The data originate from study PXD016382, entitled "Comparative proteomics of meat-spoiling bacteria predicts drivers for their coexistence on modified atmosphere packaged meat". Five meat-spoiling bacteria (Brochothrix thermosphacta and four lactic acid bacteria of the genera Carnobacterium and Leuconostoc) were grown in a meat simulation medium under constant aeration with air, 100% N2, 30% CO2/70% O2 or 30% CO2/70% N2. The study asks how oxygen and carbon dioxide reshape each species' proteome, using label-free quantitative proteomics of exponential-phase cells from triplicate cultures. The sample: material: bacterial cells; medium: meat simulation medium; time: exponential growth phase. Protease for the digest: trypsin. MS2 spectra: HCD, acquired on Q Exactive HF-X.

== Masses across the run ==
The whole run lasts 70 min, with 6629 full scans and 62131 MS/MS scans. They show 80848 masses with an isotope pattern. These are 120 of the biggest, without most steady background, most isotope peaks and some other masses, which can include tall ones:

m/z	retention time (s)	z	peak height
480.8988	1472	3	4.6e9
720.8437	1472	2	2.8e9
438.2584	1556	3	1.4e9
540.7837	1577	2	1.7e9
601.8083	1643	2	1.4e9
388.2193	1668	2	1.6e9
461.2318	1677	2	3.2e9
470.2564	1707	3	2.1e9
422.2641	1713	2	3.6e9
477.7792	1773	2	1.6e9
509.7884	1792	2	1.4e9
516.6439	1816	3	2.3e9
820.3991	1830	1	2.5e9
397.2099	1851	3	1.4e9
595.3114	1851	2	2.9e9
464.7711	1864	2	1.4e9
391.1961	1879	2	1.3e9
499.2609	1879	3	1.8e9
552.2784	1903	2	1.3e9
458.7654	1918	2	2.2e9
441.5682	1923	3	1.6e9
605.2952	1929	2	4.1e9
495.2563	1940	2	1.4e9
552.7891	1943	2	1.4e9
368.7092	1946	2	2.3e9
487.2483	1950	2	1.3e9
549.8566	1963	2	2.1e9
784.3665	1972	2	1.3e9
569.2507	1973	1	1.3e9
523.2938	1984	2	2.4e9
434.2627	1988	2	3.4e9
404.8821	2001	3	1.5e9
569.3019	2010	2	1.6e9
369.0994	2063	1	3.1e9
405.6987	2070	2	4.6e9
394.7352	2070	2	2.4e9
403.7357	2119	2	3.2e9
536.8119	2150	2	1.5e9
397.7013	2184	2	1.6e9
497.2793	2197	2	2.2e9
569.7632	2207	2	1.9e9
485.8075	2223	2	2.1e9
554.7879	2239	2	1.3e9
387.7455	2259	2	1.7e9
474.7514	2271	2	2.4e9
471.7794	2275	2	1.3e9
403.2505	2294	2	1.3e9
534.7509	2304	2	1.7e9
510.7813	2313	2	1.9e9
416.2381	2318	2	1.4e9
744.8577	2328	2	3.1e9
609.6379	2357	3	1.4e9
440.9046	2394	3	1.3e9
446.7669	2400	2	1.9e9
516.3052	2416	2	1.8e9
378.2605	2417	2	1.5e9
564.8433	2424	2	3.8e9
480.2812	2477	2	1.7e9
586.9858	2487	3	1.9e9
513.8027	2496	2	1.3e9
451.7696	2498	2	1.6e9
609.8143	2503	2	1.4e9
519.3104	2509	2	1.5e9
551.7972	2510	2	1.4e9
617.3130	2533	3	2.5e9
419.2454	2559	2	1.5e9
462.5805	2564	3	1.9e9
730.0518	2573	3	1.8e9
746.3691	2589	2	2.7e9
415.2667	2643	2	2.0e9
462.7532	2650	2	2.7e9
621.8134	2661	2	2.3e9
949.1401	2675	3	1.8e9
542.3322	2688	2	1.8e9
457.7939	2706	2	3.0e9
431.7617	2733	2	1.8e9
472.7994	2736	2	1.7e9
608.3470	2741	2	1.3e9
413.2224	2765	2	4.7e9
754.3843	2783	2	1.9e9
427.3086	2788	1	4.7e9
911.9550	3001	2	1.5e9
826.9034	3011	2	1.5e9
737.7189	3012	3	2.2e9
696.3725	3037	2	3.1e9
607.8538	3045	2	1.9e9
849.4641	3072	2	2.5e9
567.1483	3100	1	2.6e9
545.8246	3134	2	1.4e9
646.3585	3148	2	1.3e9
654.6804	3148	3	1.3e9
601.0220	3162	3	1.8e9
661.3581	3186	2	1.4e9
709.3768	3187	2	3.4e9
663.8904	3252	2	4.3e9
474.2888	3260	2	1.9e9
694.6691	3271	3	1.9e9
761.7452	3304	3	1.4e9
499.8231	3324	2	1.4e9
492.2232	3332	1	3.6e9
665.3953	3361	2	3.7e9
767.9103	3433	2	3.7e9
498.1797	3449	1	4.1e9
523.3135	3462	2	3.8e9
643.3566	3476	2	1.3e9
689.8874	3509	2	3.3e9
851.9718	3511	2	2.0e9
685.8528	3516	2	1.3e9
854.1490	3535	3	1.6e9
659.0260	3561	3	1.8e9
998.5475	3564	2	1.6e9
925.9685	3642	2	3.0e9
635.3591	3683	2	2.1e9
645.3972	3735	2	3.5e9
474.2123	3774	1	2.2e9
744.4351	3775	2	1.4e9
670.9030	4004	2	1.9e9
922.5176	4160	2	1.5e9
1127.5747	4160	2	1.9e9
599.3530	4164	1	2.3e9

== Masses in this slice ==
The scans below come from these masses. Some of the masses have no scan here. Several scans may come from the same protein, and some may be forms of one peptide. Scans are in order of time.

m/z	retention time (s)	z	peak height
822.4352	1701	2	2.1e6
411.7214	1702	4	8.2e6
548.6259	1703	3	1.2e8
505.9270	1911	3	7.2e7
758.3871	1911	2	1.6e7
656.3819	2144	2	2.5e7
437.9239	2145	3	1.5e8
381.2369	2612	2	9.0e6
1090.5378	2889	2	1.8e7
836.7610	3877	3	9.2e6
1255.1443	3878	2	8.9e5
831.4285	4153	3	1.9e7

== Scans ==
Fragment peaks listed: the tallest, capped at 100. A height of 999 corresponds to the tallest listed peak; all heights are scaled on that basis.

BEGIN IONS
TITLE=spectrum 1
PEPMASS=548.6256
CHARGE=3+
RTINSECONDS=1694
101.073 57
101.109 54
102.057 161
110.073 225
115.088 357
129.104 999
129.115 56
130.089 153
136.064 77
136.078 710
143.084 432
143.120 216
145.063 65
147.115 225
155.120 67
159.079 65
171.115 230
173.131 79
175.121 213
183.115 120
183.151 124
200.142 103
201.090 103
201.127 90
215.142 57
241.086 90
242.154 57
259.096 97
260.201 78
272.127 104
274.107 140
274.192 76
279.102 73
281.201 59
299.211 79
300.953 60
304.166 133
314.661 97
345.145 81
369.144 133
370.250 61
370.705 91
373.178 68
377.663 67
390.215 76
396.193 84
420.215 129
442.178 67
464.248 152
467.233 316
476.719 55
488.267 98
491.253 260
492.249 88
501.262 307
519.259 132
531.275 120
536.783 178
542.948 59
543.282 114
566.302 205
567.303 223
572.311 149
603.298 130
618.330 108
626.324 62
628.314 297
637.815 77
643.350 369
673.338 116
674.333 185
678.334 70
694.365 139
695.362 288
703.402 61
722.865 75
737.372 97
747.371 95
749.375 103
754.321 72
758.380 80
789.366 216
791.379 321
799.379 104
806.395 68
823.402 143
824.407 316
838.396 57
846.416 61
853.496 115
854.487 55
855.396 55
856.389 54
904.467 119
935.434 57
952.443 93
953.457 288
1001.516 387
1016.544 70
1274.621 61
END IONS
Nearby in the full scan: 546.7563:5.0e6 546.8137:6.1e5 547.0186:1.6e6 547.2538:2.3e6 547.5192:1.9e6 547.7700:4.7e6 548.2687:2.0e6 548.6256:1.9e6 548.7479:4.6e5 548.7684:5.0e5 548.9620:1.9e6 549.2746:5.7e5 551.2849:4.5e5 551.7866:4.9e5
Ranking:
1. KAVASDAPIYHASGEK (confidence 0.99)
Peaks accounted for: 129.104 -> y1-H2O; 136.078 -> Y immonium; 1001.516 -> y9; 643.350 -> b7; 791.379 -> y7; 501.262 -> y9 2+; 628.314 -> y6; 491.253 -> y5; 147.115 -> y1; 110.073 -> H immonium; 536.783 -> y10 2+; 102.057 -> E immonium; 130.089 -> y1-NH3; 572.311 -> b6; 274.107 -> internal ASD; 420.215 -> y4; 183.115 -> b2-NH3; 904.467 -> y8; 673.338 -> y13 2+; 853.496 -> b9; 543.282 -> prec-NH3 3+ isotope; 749.375 -> b15 2+; 200.142 -> b2; 314.661 -> y6 2+; 370.705 -> b8 2+; 396.193 -> y7 2+; 345.145 -> internal ASDA; 758.380 -> y15 2+; 299.211 -> b3; 637.815 -> y12 2+; 722.865 -> y14 2+; 1016.544 -> b10; 373.178 -> internal VASD; 626.324 -> b7-NH3; 370.250 -> b4; 1274.621 -> y12; 542.948 -> prec-NH3 3+; 281.201 -> b3-H2O; 242.154 -> internal AVA; 101.109 -> a1
Likely interfering peptide: AAEEQVYER, 2+, precursor 547.77. Ions: 143.084 -> b2; 175.121 -> y1; 272.127 -> b3; 304.166 -> y2; 467.233 -> y3; 566.302 -> y4; 694.365 -> y5; 823.402 -> y6; 952.443 -> y7

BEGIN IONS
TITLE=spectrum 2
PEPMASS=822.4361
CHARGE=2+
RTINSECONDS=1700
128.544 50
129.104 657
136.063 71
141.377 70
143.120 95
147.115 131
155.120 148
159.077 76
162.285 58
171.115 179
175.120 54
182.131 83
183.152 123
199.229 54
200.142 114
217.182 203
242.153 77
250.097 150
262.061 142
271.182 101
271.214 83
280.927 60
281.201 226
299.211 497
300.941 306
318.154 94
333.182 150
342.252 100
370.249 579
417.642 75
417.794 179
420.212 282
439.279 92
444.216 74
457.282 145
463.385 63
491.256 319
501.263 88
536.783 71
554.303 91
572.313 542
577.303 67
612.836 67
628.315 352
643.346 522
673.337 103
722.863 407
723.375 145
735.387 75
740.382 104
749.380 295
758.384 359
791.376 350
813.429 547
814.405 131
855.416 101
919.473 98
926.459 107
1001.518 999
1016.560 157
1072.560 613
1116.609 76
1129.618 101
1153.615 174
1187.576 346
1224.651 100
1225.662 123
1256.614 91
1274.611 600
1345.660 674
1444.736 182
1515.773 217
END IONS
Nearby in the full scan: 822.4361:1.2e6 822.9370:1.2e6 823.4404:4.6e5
Same neutral mass as scan 1, at another charge and at about the same time. Shared peaks include scan 1's y7, y9, y9 2+, y10 2+, y12, y13 2+, y14 2+ and y15 2+.
Ranking:
1. KAVASDAPIYHASGEK (confidence 0.99)
Peaks accounted for: 1001.518 -> y9; 1345.660 -> y13; 129.104 -> y1-H2O; 1072.560 -> y10; 1274.611 -> y12; 370.249 -> b4; 813.429 -> prec-H2O 2+; 572.313 -> b6; 643.346 -> b7; 299.211 -> b3; 722.863 -> y14 2+; 758.384 -> y15 2+; 628.315 -> y6; 791.376 -> y7; 1187.576 -> y11; 491.256 -> y5; 749.380 -> b15 2+; 420.212 -> y4; 281.201 -> b3-H2O; 1515.773 -> y15; 1444.736 -> y14; 171.115 -> internal AV; 1153.615 -> b11; 1016.560 -> b10; 333.182 -> y3; 457.282 -> b5; 723.375 -> b8-NH3; 147.115 -> y1; 1225.662 -> b12 isotope; 200.142 -> b2; 740.382 -> b15-H2O 2+; 673.337 -> y13 2+; 1224.651 -> b12; 342.252 -> a4; 143.120 -> internal AV-CO; 439.279 -> b5-H2O; 1256.614 -> y12-H2O; 554.303 -> b6-H2O; 501.263 -> y9 2+; 271.214 -> a3; 182.131 -> b2-H2O; 242.153 -> internal AVA; 159.077 -> internal AS; 444.216 -> y8-NH3 2+; 536.783 -> y10 2+; 612.836 -> b12 2+; 577.303 -> b11 2+

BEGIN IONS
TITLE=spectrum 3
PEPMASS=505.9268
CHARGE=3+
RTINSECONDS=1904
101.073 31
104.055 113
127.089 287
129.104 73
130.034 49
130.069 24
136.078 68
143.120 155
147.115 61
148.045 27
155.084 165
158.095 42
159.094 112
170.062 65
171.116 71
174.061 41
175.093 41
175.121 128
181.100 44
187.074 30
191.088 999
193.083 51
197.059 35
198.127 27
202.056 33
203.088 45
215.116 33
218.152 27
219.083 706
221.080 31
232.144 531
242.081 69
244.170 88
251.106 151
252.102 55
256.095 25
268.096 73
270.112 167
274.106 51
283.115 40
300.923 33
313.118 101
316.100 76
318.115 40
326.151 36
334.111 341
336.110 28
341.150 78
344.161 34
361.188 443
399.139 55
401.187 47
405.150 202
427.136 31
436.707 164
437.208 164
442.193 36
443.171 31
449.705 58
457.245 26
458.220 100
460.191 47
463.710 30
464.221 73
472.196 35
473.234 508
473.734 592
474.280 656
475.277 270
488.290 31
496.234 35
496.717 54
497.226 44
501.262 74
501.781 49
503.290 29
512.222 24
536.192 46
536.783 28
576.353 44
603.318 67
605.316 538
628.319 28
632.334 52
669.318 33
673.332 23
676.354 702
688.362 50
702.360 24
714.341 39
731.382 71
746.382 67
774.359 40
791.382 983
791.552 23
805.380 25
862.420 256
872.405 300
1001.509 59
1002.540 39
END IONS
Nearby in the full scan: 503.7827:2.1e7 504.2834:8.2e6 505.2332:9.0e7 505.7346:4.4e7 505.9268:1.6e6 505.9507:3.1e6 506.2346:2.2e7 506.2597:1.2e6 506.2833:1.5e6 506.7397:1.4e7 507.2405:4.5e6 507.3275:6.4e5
Compared with scan 1, the neutral mass is about 128.10 Da lighter. Recurring here: scan 1's y1, y6, y7, y9, y9 2+, y10 2+ and y13 2+. Shifted by that mass: that scan's b3 to 171.116 (b2 here).
Ranking:
1. AVASDAPIYHASGEK (confidence 0.85)
2. something else (confidence 0.15)
Peaks accounted for: 791.382 -> y7; 143.120 -> a2; 501.262 -> y9 2+; 129.104 -> y1-H2O; 171.116 -> b2; 136.078 -> Y immonium; 147.115 -> y1; 1001.509 -> y9; 774.359 -> y7-NH3; 536.783 -> y10 2+; 628.319 -> y6; 130.069 -> y2-NH3 2+; 673.332 -> y13 2+
Likely interfering peptide: M(+15.99)ADAMIEGR, 2+, precursor 505.24. Ions: 175.121 -> y1; 219.083 -> b2; 232.144 -> y2; 334.111 -> b3; 361.188 -> y3; 405.150 -> b4; 536.192 -> b5; 605.316 -> y5; 676.354 -> y6; 862.420 -> y8

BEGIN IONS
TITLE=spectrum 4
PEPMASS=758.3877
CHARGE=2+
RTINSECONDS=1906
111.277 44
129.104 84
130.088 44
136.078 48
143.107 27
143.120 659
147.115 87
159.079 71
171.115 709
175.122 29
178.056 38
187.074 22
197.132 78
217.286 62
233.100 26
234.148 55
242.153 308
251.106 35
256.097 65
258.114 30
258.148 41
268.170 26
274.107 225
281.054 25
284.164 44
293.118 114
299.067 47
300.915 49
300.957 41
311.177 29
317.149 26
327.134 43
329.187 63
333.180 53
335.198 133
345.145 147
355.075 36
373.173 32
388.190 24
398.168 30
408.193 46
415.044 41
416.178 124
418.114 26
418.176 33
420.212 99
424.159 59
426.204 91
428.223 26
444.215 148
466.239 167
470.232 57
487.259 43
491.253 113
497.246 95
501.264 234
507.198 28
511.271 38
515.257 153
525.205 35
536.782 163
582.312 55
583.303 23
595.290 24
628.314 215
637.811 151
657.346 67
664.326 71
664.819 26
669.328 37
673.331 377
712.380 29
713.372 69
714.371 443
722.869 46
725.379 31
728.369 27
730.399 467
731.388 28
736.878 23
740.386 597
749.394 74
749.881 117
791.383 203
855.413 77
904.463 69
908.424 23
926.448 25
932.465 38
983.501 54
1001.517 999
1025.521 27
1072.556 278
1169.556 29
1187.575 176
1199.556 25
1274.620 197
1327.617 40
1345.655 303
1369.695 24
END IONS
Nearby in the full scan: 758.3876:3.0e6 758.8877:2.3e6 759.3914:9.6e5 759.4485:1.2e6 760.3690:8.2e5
The same neutral mass as scan 3, in a different charge state and at about the same time. The peaks in common include scan 3's b2, y1, y6, y7, y9, y9 2+, y10 2+ and y13 2+.
Ranking:
1. AVASDAPIYHASGEK (confidence 0.99)
Peaks accounted for: 1001.517 -> y9; 171.115 -> b2; 143.120 -> a2; 673.331 -> y13 2+; 242.153 -> b3; 1345.655 -> y13; 1072.556 -> y10; 501.264 -> y9 2+; 274.107 -> internal ASD; 628.314 -> y6; 791.383 -> y7; 1274.620 -> y12; 1187.575 -> y11; 536.782 -> y10 2+; 515.257 -> b6; 637.811 -> y12 2+; 444.215 -> b5; 345.145 -> internal ASDA; 491.253 -> y5; 420.212 -> y4; 497.246 -> b6-H2O; 426.204 -> b5-H2O; 147.115 -> y1; 129.104 -> y1-H2O; 664.326 -> y13-H2O 2+; 159.079 -> internal AS; 904.463 -> y8; 256.097 -> internal ASD-H2O; 329.187 -> b4; 582.312 -> internal PIYHA; 983.501 -> y9-H2O; 333.180 -> y3; 136.078 -> Y immonium; 722.869 -> y14 2+; 130.088 -> y1-NH3; 487.259 -> a6; 258.148 -> y2-H2O; 511.271 -> internal PIYH; 311.177 -> b4-H2O; 1025.521 -> b10; 664.819 -> y13-NH3 2+; 187.074 -> internal DA

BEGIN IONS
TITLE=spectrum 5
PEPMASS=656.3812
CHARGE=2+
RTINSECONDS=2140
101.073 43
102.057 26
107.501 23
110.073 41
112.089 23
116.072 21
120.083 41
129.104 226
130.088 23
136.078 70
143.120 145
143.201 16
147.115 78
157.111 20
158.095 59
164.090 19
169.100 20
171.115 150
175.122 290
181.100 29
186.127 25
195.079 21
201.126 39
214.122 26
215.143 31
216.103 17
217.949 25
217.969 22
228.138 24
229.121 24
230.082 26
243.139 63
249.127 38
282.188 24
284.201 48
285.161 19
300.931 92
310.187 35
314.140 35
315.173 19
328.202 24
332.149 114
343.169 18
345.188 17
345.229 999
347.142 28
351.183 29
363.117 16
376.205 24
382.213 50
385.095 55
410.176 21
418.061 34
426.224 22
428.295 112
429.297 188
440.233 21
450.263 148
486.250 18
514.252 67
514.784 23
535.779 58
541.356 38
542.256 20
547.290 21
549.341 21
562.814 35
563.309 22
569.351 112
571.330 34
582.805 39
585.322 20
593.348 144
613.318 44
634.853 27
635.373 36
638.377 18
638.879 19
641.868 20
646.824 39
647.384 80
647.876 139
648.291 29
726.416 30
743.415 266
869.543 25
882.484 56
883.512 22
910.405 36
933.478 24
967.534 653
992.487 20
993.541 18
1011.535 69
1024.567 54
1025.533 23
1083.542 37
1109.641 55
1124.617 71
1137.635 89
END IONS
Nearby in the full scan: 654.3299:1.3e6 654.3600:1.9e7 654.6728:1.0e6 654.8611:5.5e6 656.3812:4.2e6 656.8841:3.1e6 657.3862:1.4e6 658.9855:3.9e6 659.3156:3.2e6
Ranking:
1. AVLERPVSDGIR (confidence 0.99)
Peaks accounted for: 345.229 -> y3; 967.534 -> b9; 175.122 -> y1; 743.415 -> y7; 171.115 -> b2; 450.263 -> y8 2+; 143.120 -> a2; 647.876 -> prec-NH3 2+; 569.351 -> b5; 1137.635 -> b11; 647.384 -> prec-H2O 2+; 1124.617 -> y10-NH3; 1011.535 -> y9-NH3; 243.139 -> internal LE; 158.095 -> y1-NH3; 882.484 -> y8-NH3; 1109.641 -> a11; 1024.567 -> b10; 284.201 -> b3; 541.356 -> a5; 562.814 -> y10-NH3 2+; 571.330 -> y10 2+; 215.143 -> internal LE-CO; 102.057 -> E immonium; 328.202 -> y3-NH3; 514.784 -> y9 2+; 112.089 -> R-NH3 immonium; 547.290 -> y5; 157.111 -> y1-H2O; 315.173 -> y6-NH3 2+

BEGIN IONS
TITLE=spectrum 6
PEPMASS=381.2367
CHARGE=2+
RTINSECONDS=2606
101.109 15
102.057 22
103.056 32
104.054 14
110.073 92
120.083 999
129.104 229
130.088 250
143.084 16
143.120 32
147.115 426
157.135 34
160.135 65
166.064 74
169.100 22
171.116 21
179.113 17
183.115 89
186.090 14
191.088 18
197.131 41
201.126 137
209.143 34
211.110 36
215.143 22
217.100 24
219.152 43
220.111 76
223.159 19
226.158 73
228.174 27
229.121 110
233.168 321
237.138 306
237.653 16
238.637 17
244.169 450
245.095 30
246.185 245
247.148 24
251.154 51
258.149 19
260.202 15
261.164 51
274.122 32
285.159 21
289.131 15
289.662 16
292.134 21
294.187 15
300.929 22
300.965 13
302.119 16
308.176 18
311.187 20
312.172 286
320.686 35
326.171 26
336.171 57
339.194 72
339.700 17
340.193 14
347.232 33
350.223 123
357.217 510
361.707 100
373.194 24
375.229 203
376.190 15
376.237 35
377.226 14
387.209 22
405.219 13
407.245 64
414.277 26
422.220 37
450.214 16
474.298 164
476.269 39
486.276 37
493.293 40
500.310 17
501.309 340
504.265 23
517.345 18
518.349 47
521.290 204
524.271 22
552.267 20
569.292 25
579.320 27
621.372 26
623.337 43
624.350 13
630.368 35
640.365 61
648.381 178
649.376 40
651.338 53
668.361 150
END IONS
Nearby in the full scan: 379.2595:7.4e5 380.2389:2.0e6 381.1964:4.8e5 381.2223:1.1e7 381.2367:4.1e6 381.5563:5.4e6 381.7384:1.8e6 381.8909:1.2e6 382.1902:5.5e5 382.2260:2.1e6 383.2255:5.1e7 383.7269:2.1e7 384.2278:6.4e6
Ranking:
1. LFSGLPK (confidence 0.95)
Peaks accounted for: 120.083 -> F immonium; 244.169 -> y2; 147.115 -> y1; 501.309 -> y5; 233.168 -> a2; 130.088 -> y1-NH3; 129.104 -> y1-H2O; 648.381 -> y6; 226.158 -> y2-H2O; 261.164 -> b2; 630.368 -> y6-H2O; 274.122 -> internal FSG-H2O; 414.277 -> y4; 387.209 -> b4-H2O; 292.134 -> internal FSG; 258.149 -> internal SGL; 101.109 -> K immonium; 377.226 -> a4; 405.219 -> b4
Likely interfering peptide: VHLGNFVEVK, 3+, precursor 381.22. Ions: 237.138 -> b2; 246.185 -> y2; 350.223 -> b3; 375.229 -> y3; 407.245 -> b4; 474.298 -> y4; 521.290 -> b5; 621.372 -> y5; 668.361 -> b6

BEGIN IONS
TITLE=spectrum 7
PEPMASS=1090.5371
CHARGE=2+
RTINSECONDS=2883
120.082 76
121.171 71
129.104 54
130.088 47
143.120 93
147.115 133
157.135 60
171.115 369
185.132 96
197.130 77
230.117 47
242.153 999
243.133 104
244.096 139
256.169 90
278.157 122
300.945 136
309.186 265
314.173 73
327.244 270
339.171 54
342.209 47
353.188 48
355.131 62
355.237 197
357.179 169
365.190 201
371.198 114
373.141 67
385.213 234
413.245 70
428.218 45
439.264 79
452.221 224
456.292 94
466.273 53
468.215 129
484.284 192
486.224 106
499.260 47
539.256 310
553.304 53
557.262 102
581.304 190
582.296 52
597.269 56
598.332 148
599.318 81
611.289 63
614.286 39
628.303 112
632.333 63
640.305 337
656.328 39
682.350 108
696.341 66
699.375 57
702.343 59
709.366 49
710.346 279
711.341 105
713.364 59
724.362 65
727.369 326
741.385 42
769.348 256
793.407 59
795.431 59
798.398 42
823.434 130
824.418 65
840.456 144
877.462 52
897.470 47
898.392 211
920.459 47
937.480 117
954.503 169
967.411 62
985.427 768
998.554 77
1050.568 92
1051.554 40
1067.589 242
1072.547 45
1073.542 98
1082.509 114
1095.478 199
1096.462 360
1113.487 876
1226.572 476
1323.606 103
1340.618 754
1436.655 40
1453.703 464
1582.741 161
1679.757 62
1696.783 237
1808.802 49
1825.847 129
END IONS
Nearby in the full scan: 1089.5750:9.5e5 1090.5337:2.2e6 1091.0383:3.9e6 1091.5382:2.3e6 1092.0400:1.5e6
Ranking:
1. VAALENELNIQSEETSSSMK (confidence 0.99)
Peaks accounted for: 242.153 -> b3; 1113.487 -> y10; 985.427 -> y9; 1340.618 -> y12; 1226.572 -> y11; 1453.703 -> y13; 171.115 -> b2; 1096.462 -> y10-NH3; 640.305 -> y6; 727.369 -> b7; 539.256 -> y5; 710.346 -> b7-NH3; 327.244 -> a4; 769.348 -> y7; 1067.589 -> b10; 1696.783 -> y15; 385.213 -> internal AALE; 452.221 -> y4; 898.392 -> y8; 365.190 -> y3; 1095.478 -> y10-H2O; 355.237 -> b4; 484.284 -> b5; 581.304 -> b6-NH3; 954.503 -> b9; 357.179 -> internal LEN; 1582.741 -> y14; 598.332 -> b6; 840.456 -> b8; 244.096 -> internal EN; 147.115 -> y1; 823.434 -> b8-NH3; 1825.847 -> y16; 278.157 -> y2; 937.480 -> b9-NH3; 486.224 -> internal LENE; 185.132 -> internal AL; 143.120 -> a2; 1050.568 -> b10-NH3; 256.169 -> internal AAL; 314.173 -> internal ALE; 373.141 -> internal ENE; 355.131 -> internal ENE-H2O; 967.411 -> y9-H2O; 1679.757 -> y15-NH3; 157.135 -> internal AL-CO; 699.375 -> a7; 339.171 -> internal LEN-H2O; 129.104 -> y1-H2O; 466.273 -> b5-H2O; 709.366 -> b7-H2O; 1808.802 -> y16-NH3; 130.088 -> y1-NH3; 428.218 -> internal ALEN

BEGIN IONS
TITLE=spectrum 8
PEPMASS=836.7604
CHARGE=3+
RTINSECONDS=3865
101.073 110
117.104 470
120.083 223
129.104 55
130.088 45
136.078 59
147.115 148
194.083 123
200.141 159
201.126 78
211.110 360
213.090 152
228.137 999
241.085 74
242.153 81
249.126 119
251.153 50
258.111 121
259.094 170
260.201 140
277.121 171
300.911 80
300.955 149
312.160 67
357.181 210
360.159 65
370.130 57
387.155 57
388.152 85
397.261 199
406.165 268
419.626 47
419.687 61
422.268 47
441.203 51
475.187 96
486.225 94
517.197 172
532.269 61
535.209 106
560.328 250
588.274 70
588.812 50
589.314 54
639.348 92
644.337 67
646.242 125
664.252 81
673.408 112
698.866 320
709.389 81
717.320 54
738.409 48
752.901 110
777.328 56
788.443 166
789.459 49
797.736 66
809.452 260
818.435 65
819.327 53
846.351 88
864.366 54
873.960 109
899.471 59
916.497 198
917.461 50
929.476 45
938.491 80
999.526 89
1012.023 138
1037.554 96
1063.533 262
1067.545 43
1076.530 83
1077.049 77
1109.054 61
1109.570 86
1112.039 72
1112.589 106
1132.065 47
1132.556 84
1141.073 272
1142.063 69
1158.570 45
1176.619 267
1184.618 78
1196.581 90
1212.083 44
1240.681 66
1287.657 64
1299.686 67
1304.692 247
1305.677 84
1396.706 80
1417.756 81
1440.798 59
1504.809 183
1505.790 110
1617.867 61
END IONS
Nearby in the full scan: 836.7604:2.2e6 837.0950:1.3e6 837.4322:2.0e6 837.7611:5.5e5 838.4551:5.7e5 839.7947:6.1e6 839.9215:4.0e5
Ranking:
1. VQEEFEELSLQLM(+15.99)QDIYHLK (confidence 0.99)
Peaks accounted for: 228.137 -> b2; 211.110 -> b2-NH3; 1141.073 -> y18 2+; 406.165 -> internal EEF; 1176.619 -> y9; 1063.533 -> y8; 809.452 -> y13 2+; 560.328 -> y4; 1304.692 -> y10; 120.083 -> F immonium; 357.181 -> b3; 397.261 -> y3; 916.497 -> y7; 1504.809 -> y12; 277.121 -> internal EF; 259.094 -> internal EE; 788.443 -> y6; 200.141 -> a2; 147.115 -> y1; 260.201 -> y2; 1012.023 -> y16 2+; 258.111 -> internal QE; 249.126 -> internal EF-CO; 673.408 -> y5; 101.073 -> Q immonium; 752.901 -> y12 2+; 873.960 -> y14 2+; 535.209 -> internal EEFE; 486.225 -> b4; 1196.581 -> y19-NH3 2+; 388.152 -> internal EEF-H2O; 1132.556 -> y18-NH3 2+; 1076.530 -> y17 2+; 709.389 -> y11 2+; 1417.756 -> y11; 242.153 -> internal LQ; 938.491 -> y15 2+; 201.126 -> internal LS; 241.085 -> internal EE-H2O; 644.337 -> y10-NH3 2+; 1240.681 -> y10-CH4SO; 1287.657 -> y10-NH3; 1617.867 -> y13; 532.269 -> y8 2+; 1440.798 -> y12-CH4SO; 136.078 -> Y immonium; 899.471 -> y7-NH3; 387.155 -> internal QEE; 129.104 -> y1-H2O; 589.314 -> y9 2+ isotope; 251.153 -> internal HL; 588.812 -> y9 2+; 1132.065 -> y18-H2O 2+; 929.476 -> y15-H2O 2+; 130.088 -> y1-NH3; 1067.545 -> y17-H2O 2+

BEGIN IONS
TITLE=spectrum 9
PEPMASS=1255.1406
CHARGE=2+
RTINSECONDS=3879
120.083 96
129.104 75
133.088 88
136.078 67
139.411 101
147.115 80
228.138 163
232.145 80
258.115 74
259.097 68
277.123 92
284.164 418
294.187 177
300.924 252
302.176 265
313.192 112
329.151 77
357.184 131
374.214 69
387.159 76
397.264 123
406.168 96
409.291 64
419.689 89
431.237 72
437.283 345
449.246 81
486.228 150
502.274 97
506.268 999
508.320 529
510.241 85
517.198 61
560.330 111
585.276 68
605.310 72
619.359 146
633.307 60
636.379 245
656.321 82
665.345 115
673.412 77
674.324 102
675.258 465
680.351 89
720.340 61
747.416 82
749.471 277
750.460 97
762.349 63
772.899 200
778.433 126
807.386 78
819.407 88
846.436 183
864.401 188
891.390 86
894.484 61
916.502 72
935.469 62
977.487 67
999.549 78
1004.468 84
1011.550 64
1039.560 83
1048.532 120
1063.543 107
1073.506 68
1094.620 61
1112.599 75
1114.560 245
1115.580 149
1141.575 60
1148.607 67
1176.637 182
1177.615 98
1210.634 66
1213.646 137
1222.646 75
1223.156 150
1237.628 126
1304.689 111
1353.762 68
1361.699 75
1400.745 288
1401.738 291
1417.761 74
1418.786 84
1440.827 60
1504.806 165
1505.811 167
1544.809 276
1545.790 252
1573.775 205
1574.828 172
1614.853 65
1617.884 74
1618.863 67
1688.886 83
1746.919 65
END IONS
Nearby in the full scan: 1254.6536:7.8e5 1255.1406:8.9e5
Ranking:
1. VQEEFEELSLQLM(+15.99)QDIYHLK as its M+1 isotope (confidence 0.90)
Peaks accounted for: 1401.738 -> y11-NH3 isotope; 1400.745 -> y11-NH3; 1176.637 -> y9; 1505.811 -> y12 isotope; 1504.806 -> y12; 228.138 -> b2; 486.228 -> b4; 1223.156 -> prec-CH4SO 2+ isotope; 357.184 -> b3; 397.264 -> y3; 1304.689 -> y10; 560.330 -> y4; 1063.543 -> y8; 120.083 -> F immonium; 891.390 -> b7; 1004.468 -> b8; 147.115 -> y1; 999.549 -> y8-CH4SO; 673.412 -> y5; 129.104 -> y1-H2O; 1222.646 -> prec-CH4SO 2+; 1417.761 -> y11; 1617.884 -> y13; 916.502 -> y7; 1073.506 -> b9-H2O; 136.078 -> Y immonium; 1746.919 -> y14; 762.349 -> b6; 633.307 -> b5

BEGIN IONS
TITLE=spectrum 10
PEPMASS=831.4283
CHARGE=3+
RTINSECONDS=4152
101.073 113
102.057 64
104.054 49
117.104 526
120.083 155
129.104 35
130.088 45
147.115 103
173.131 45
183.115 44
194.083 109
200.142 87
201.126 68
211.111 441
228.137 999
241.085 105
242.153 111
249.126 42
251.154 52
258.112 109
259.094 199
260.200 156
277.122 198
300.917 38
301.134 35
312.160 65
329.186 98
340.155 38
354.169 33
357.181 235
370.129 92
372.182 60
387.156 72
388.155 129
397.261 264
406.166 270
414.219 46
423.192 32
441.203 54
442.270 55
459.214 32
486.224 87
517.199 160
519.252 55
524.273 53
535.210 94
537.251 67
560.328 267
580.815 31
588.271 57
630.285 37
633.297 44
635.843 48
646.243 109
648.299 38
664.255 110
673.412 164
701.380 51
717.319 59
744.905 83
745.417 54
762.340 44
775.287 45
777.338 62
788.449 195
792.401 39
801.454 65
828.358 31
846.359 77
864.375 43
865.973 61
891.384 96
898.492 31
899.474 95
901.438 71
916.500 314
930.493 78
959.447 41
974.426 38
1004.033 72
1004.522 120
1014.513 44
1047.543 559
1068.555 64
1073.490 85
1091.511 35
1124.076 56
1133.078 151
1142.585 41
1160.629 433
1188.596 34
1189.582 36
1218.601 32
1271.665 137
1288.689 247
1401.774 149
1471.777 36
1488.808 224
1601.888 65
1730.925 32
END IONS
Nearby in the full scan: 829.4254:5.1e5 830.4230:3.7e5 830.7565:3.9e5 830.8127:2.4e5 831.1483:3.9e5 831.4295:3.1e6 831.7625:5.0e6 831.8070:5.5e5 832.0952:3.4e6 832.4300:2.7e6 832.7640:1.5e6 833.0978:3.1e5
Compared with scan 8, the neutral mass is about 16.00 Da lighter. Shared peaks include that scan's b3, b4, y1, y2, y3, y4, y5 and y7. Moved by the same mass, divided by the ion's charge: scan 8's y8 to 1047.543, y8 2+ to 524.273, y9 to 1160.629, y9 2+ to 580.815, y10 to 1288.689.
Ranking:
1. VQEEFEELSLQLMQDIYHLK (confidence 0.99)
Peaks accounted for: 228.137 -> b2; 1047.543 -> y8; 211.111 -> b2-NH3; 1160.629 -> y9; 916.500 -> y7; 406.166 -> internal EEF; 560.328 -> y4; 397.261 -> y3; 1288.689 -> y10; 357.181 -> b3; 1488.808 -> y12; 259.094 -> internal EE; 277.122 -> internal EF; 673.412 -> y5; 260.200 -> y2; 120.083 -> F immonium; 1133.078 -> y18 2+; 1401.774 -> y11; 1271.665 -> y10-NH3; 388.155 -> internal EEF-H2O; 101.073 -> Q immonium; 242.153 -> internal LQ; 258.112 -> internal QE; 241.085 -> internal EE-H2O; 147.115 -> y1; 329.186 -> a3; 891.384 -> b7; 899.474 -> y7-NH3; 535.210 -> internal EEFE; 486.224 -> b4; 200.142 -> a2; 1073.490 -> b9-H2O; 744.905 -> y12 2+; 930.493 -> y15 2+; 1004.033 -> y16 2+; 387.156 -> internal QEE; 201.126 -> internal LS; 1601.888 -> y13; 801.454 -> y13 2+; 1068.555 -> y17 2+; 102.057 -> E immonium; 865.973 -> y14 2+; 372.182 -> internal EEL; 1124.076 -> y18-H2O 2+; 519.252 -> internal FEEL; 442.270 -> internal LSLQ; 524.273 -> y8 2+; 251.154 -> internal HL; 104.054 -> M immonium; 635.843 -> y10-H2O 2+; 414.219 -> internal IYH; 173.131 -> internal LS-CO; 130.088 -> y1-NH3; 762.340 -> b6; 633.297 -> b5; 183.115 -> internal LS-H2O; 249.126 -> internal EF-CO; 340.155 -> b3-NH3; 1471.777 -> y12-NH3; 1091.511 -> b9; 129.104 -> y1-H2O; 301.134 -> internal YH; 1188.596 -> y19-NH3 2+; 354.169 -> internal EEL-H2O; 459.214 -> internal EELS; 1730.925 -> y14; 898.492 -> y7-H2O; 580.815 -> y9 2+

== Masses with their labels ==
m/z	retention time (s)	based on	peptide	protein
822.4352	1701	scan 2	KAVASDAPIYHASGEK	Fructose-specific PTS transporter subunit EIIC (A0AAW9K4L0)
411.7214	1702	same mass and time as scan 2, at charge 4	KAVASDAPIYHASGEK	Fructose-specific PTS transporter subunit EIIC (A0AAW9K4L0)
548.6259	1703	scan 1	KAVASDAPIYHASGEK	Fructose-specific PTS transporter subunit EIIC (A0AAW9K4L0)
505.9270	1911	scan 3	AVASDAPIYHASGEK	Fructose-specific PTS transporter subunit EIIC (A0AAW9K4L0)
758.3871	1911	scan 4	AVASDAPIYHASGEK	Fructose-specific PTS transporter subunit EIIC (A0AAW9K4L0)
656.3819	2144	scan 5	AVLERPVSDGIR	Fructose-specific PTS transporter subunit EIIC (A0AAW9K4L0)
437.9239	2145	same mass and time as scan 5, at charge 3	AVLERPVSDGIR	Fructose-specific PTS transporter subunit EIIC (A0AAW9K4L0)
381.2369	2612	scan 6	LFSGLPK	Fructose-specific PTS transporter subunit EIIC (A0AAW9K4L0)
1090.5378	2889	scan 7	VAALENELNIQSEETSSSMK	Resolvase HTH domain-containing protein (A0AAW9K1R8)
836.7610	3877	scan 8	VQEEFEELSLQLM(+15.99)QDIYHLK	Resolvase HTH domain-containing protein (A0AAW9K1R8)
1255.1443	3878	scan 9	VQEEFEELSLQLM(+15.99)QDIYHLK as its M+1 isotope	Resolvase HTH domain-containing protein (A0AAW9K1R8)
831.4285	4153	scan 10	VQEEFEELSLQLMQDIYHLK	Resolvase HTH domain-containing protein (A0AAW9K1R8)

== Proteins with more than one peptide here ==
- Scans 1, 2, 3, 4, 5 and 6: 4 peptides of Fructose-specific PTS transporter subunit EIIC (RAK27_05935, A0AAW9K4L0). These scans cover residues 249-260, 268-283 and 407-413 of its 629 residues.
- Scans 7, 8, 9 and 10: 2 peptides of Resolvase HTH domain-containing protein (RAK27_06280, A0AAW9K1R8). These scans cover residues 31-50 and 53-72 of its 116 residues.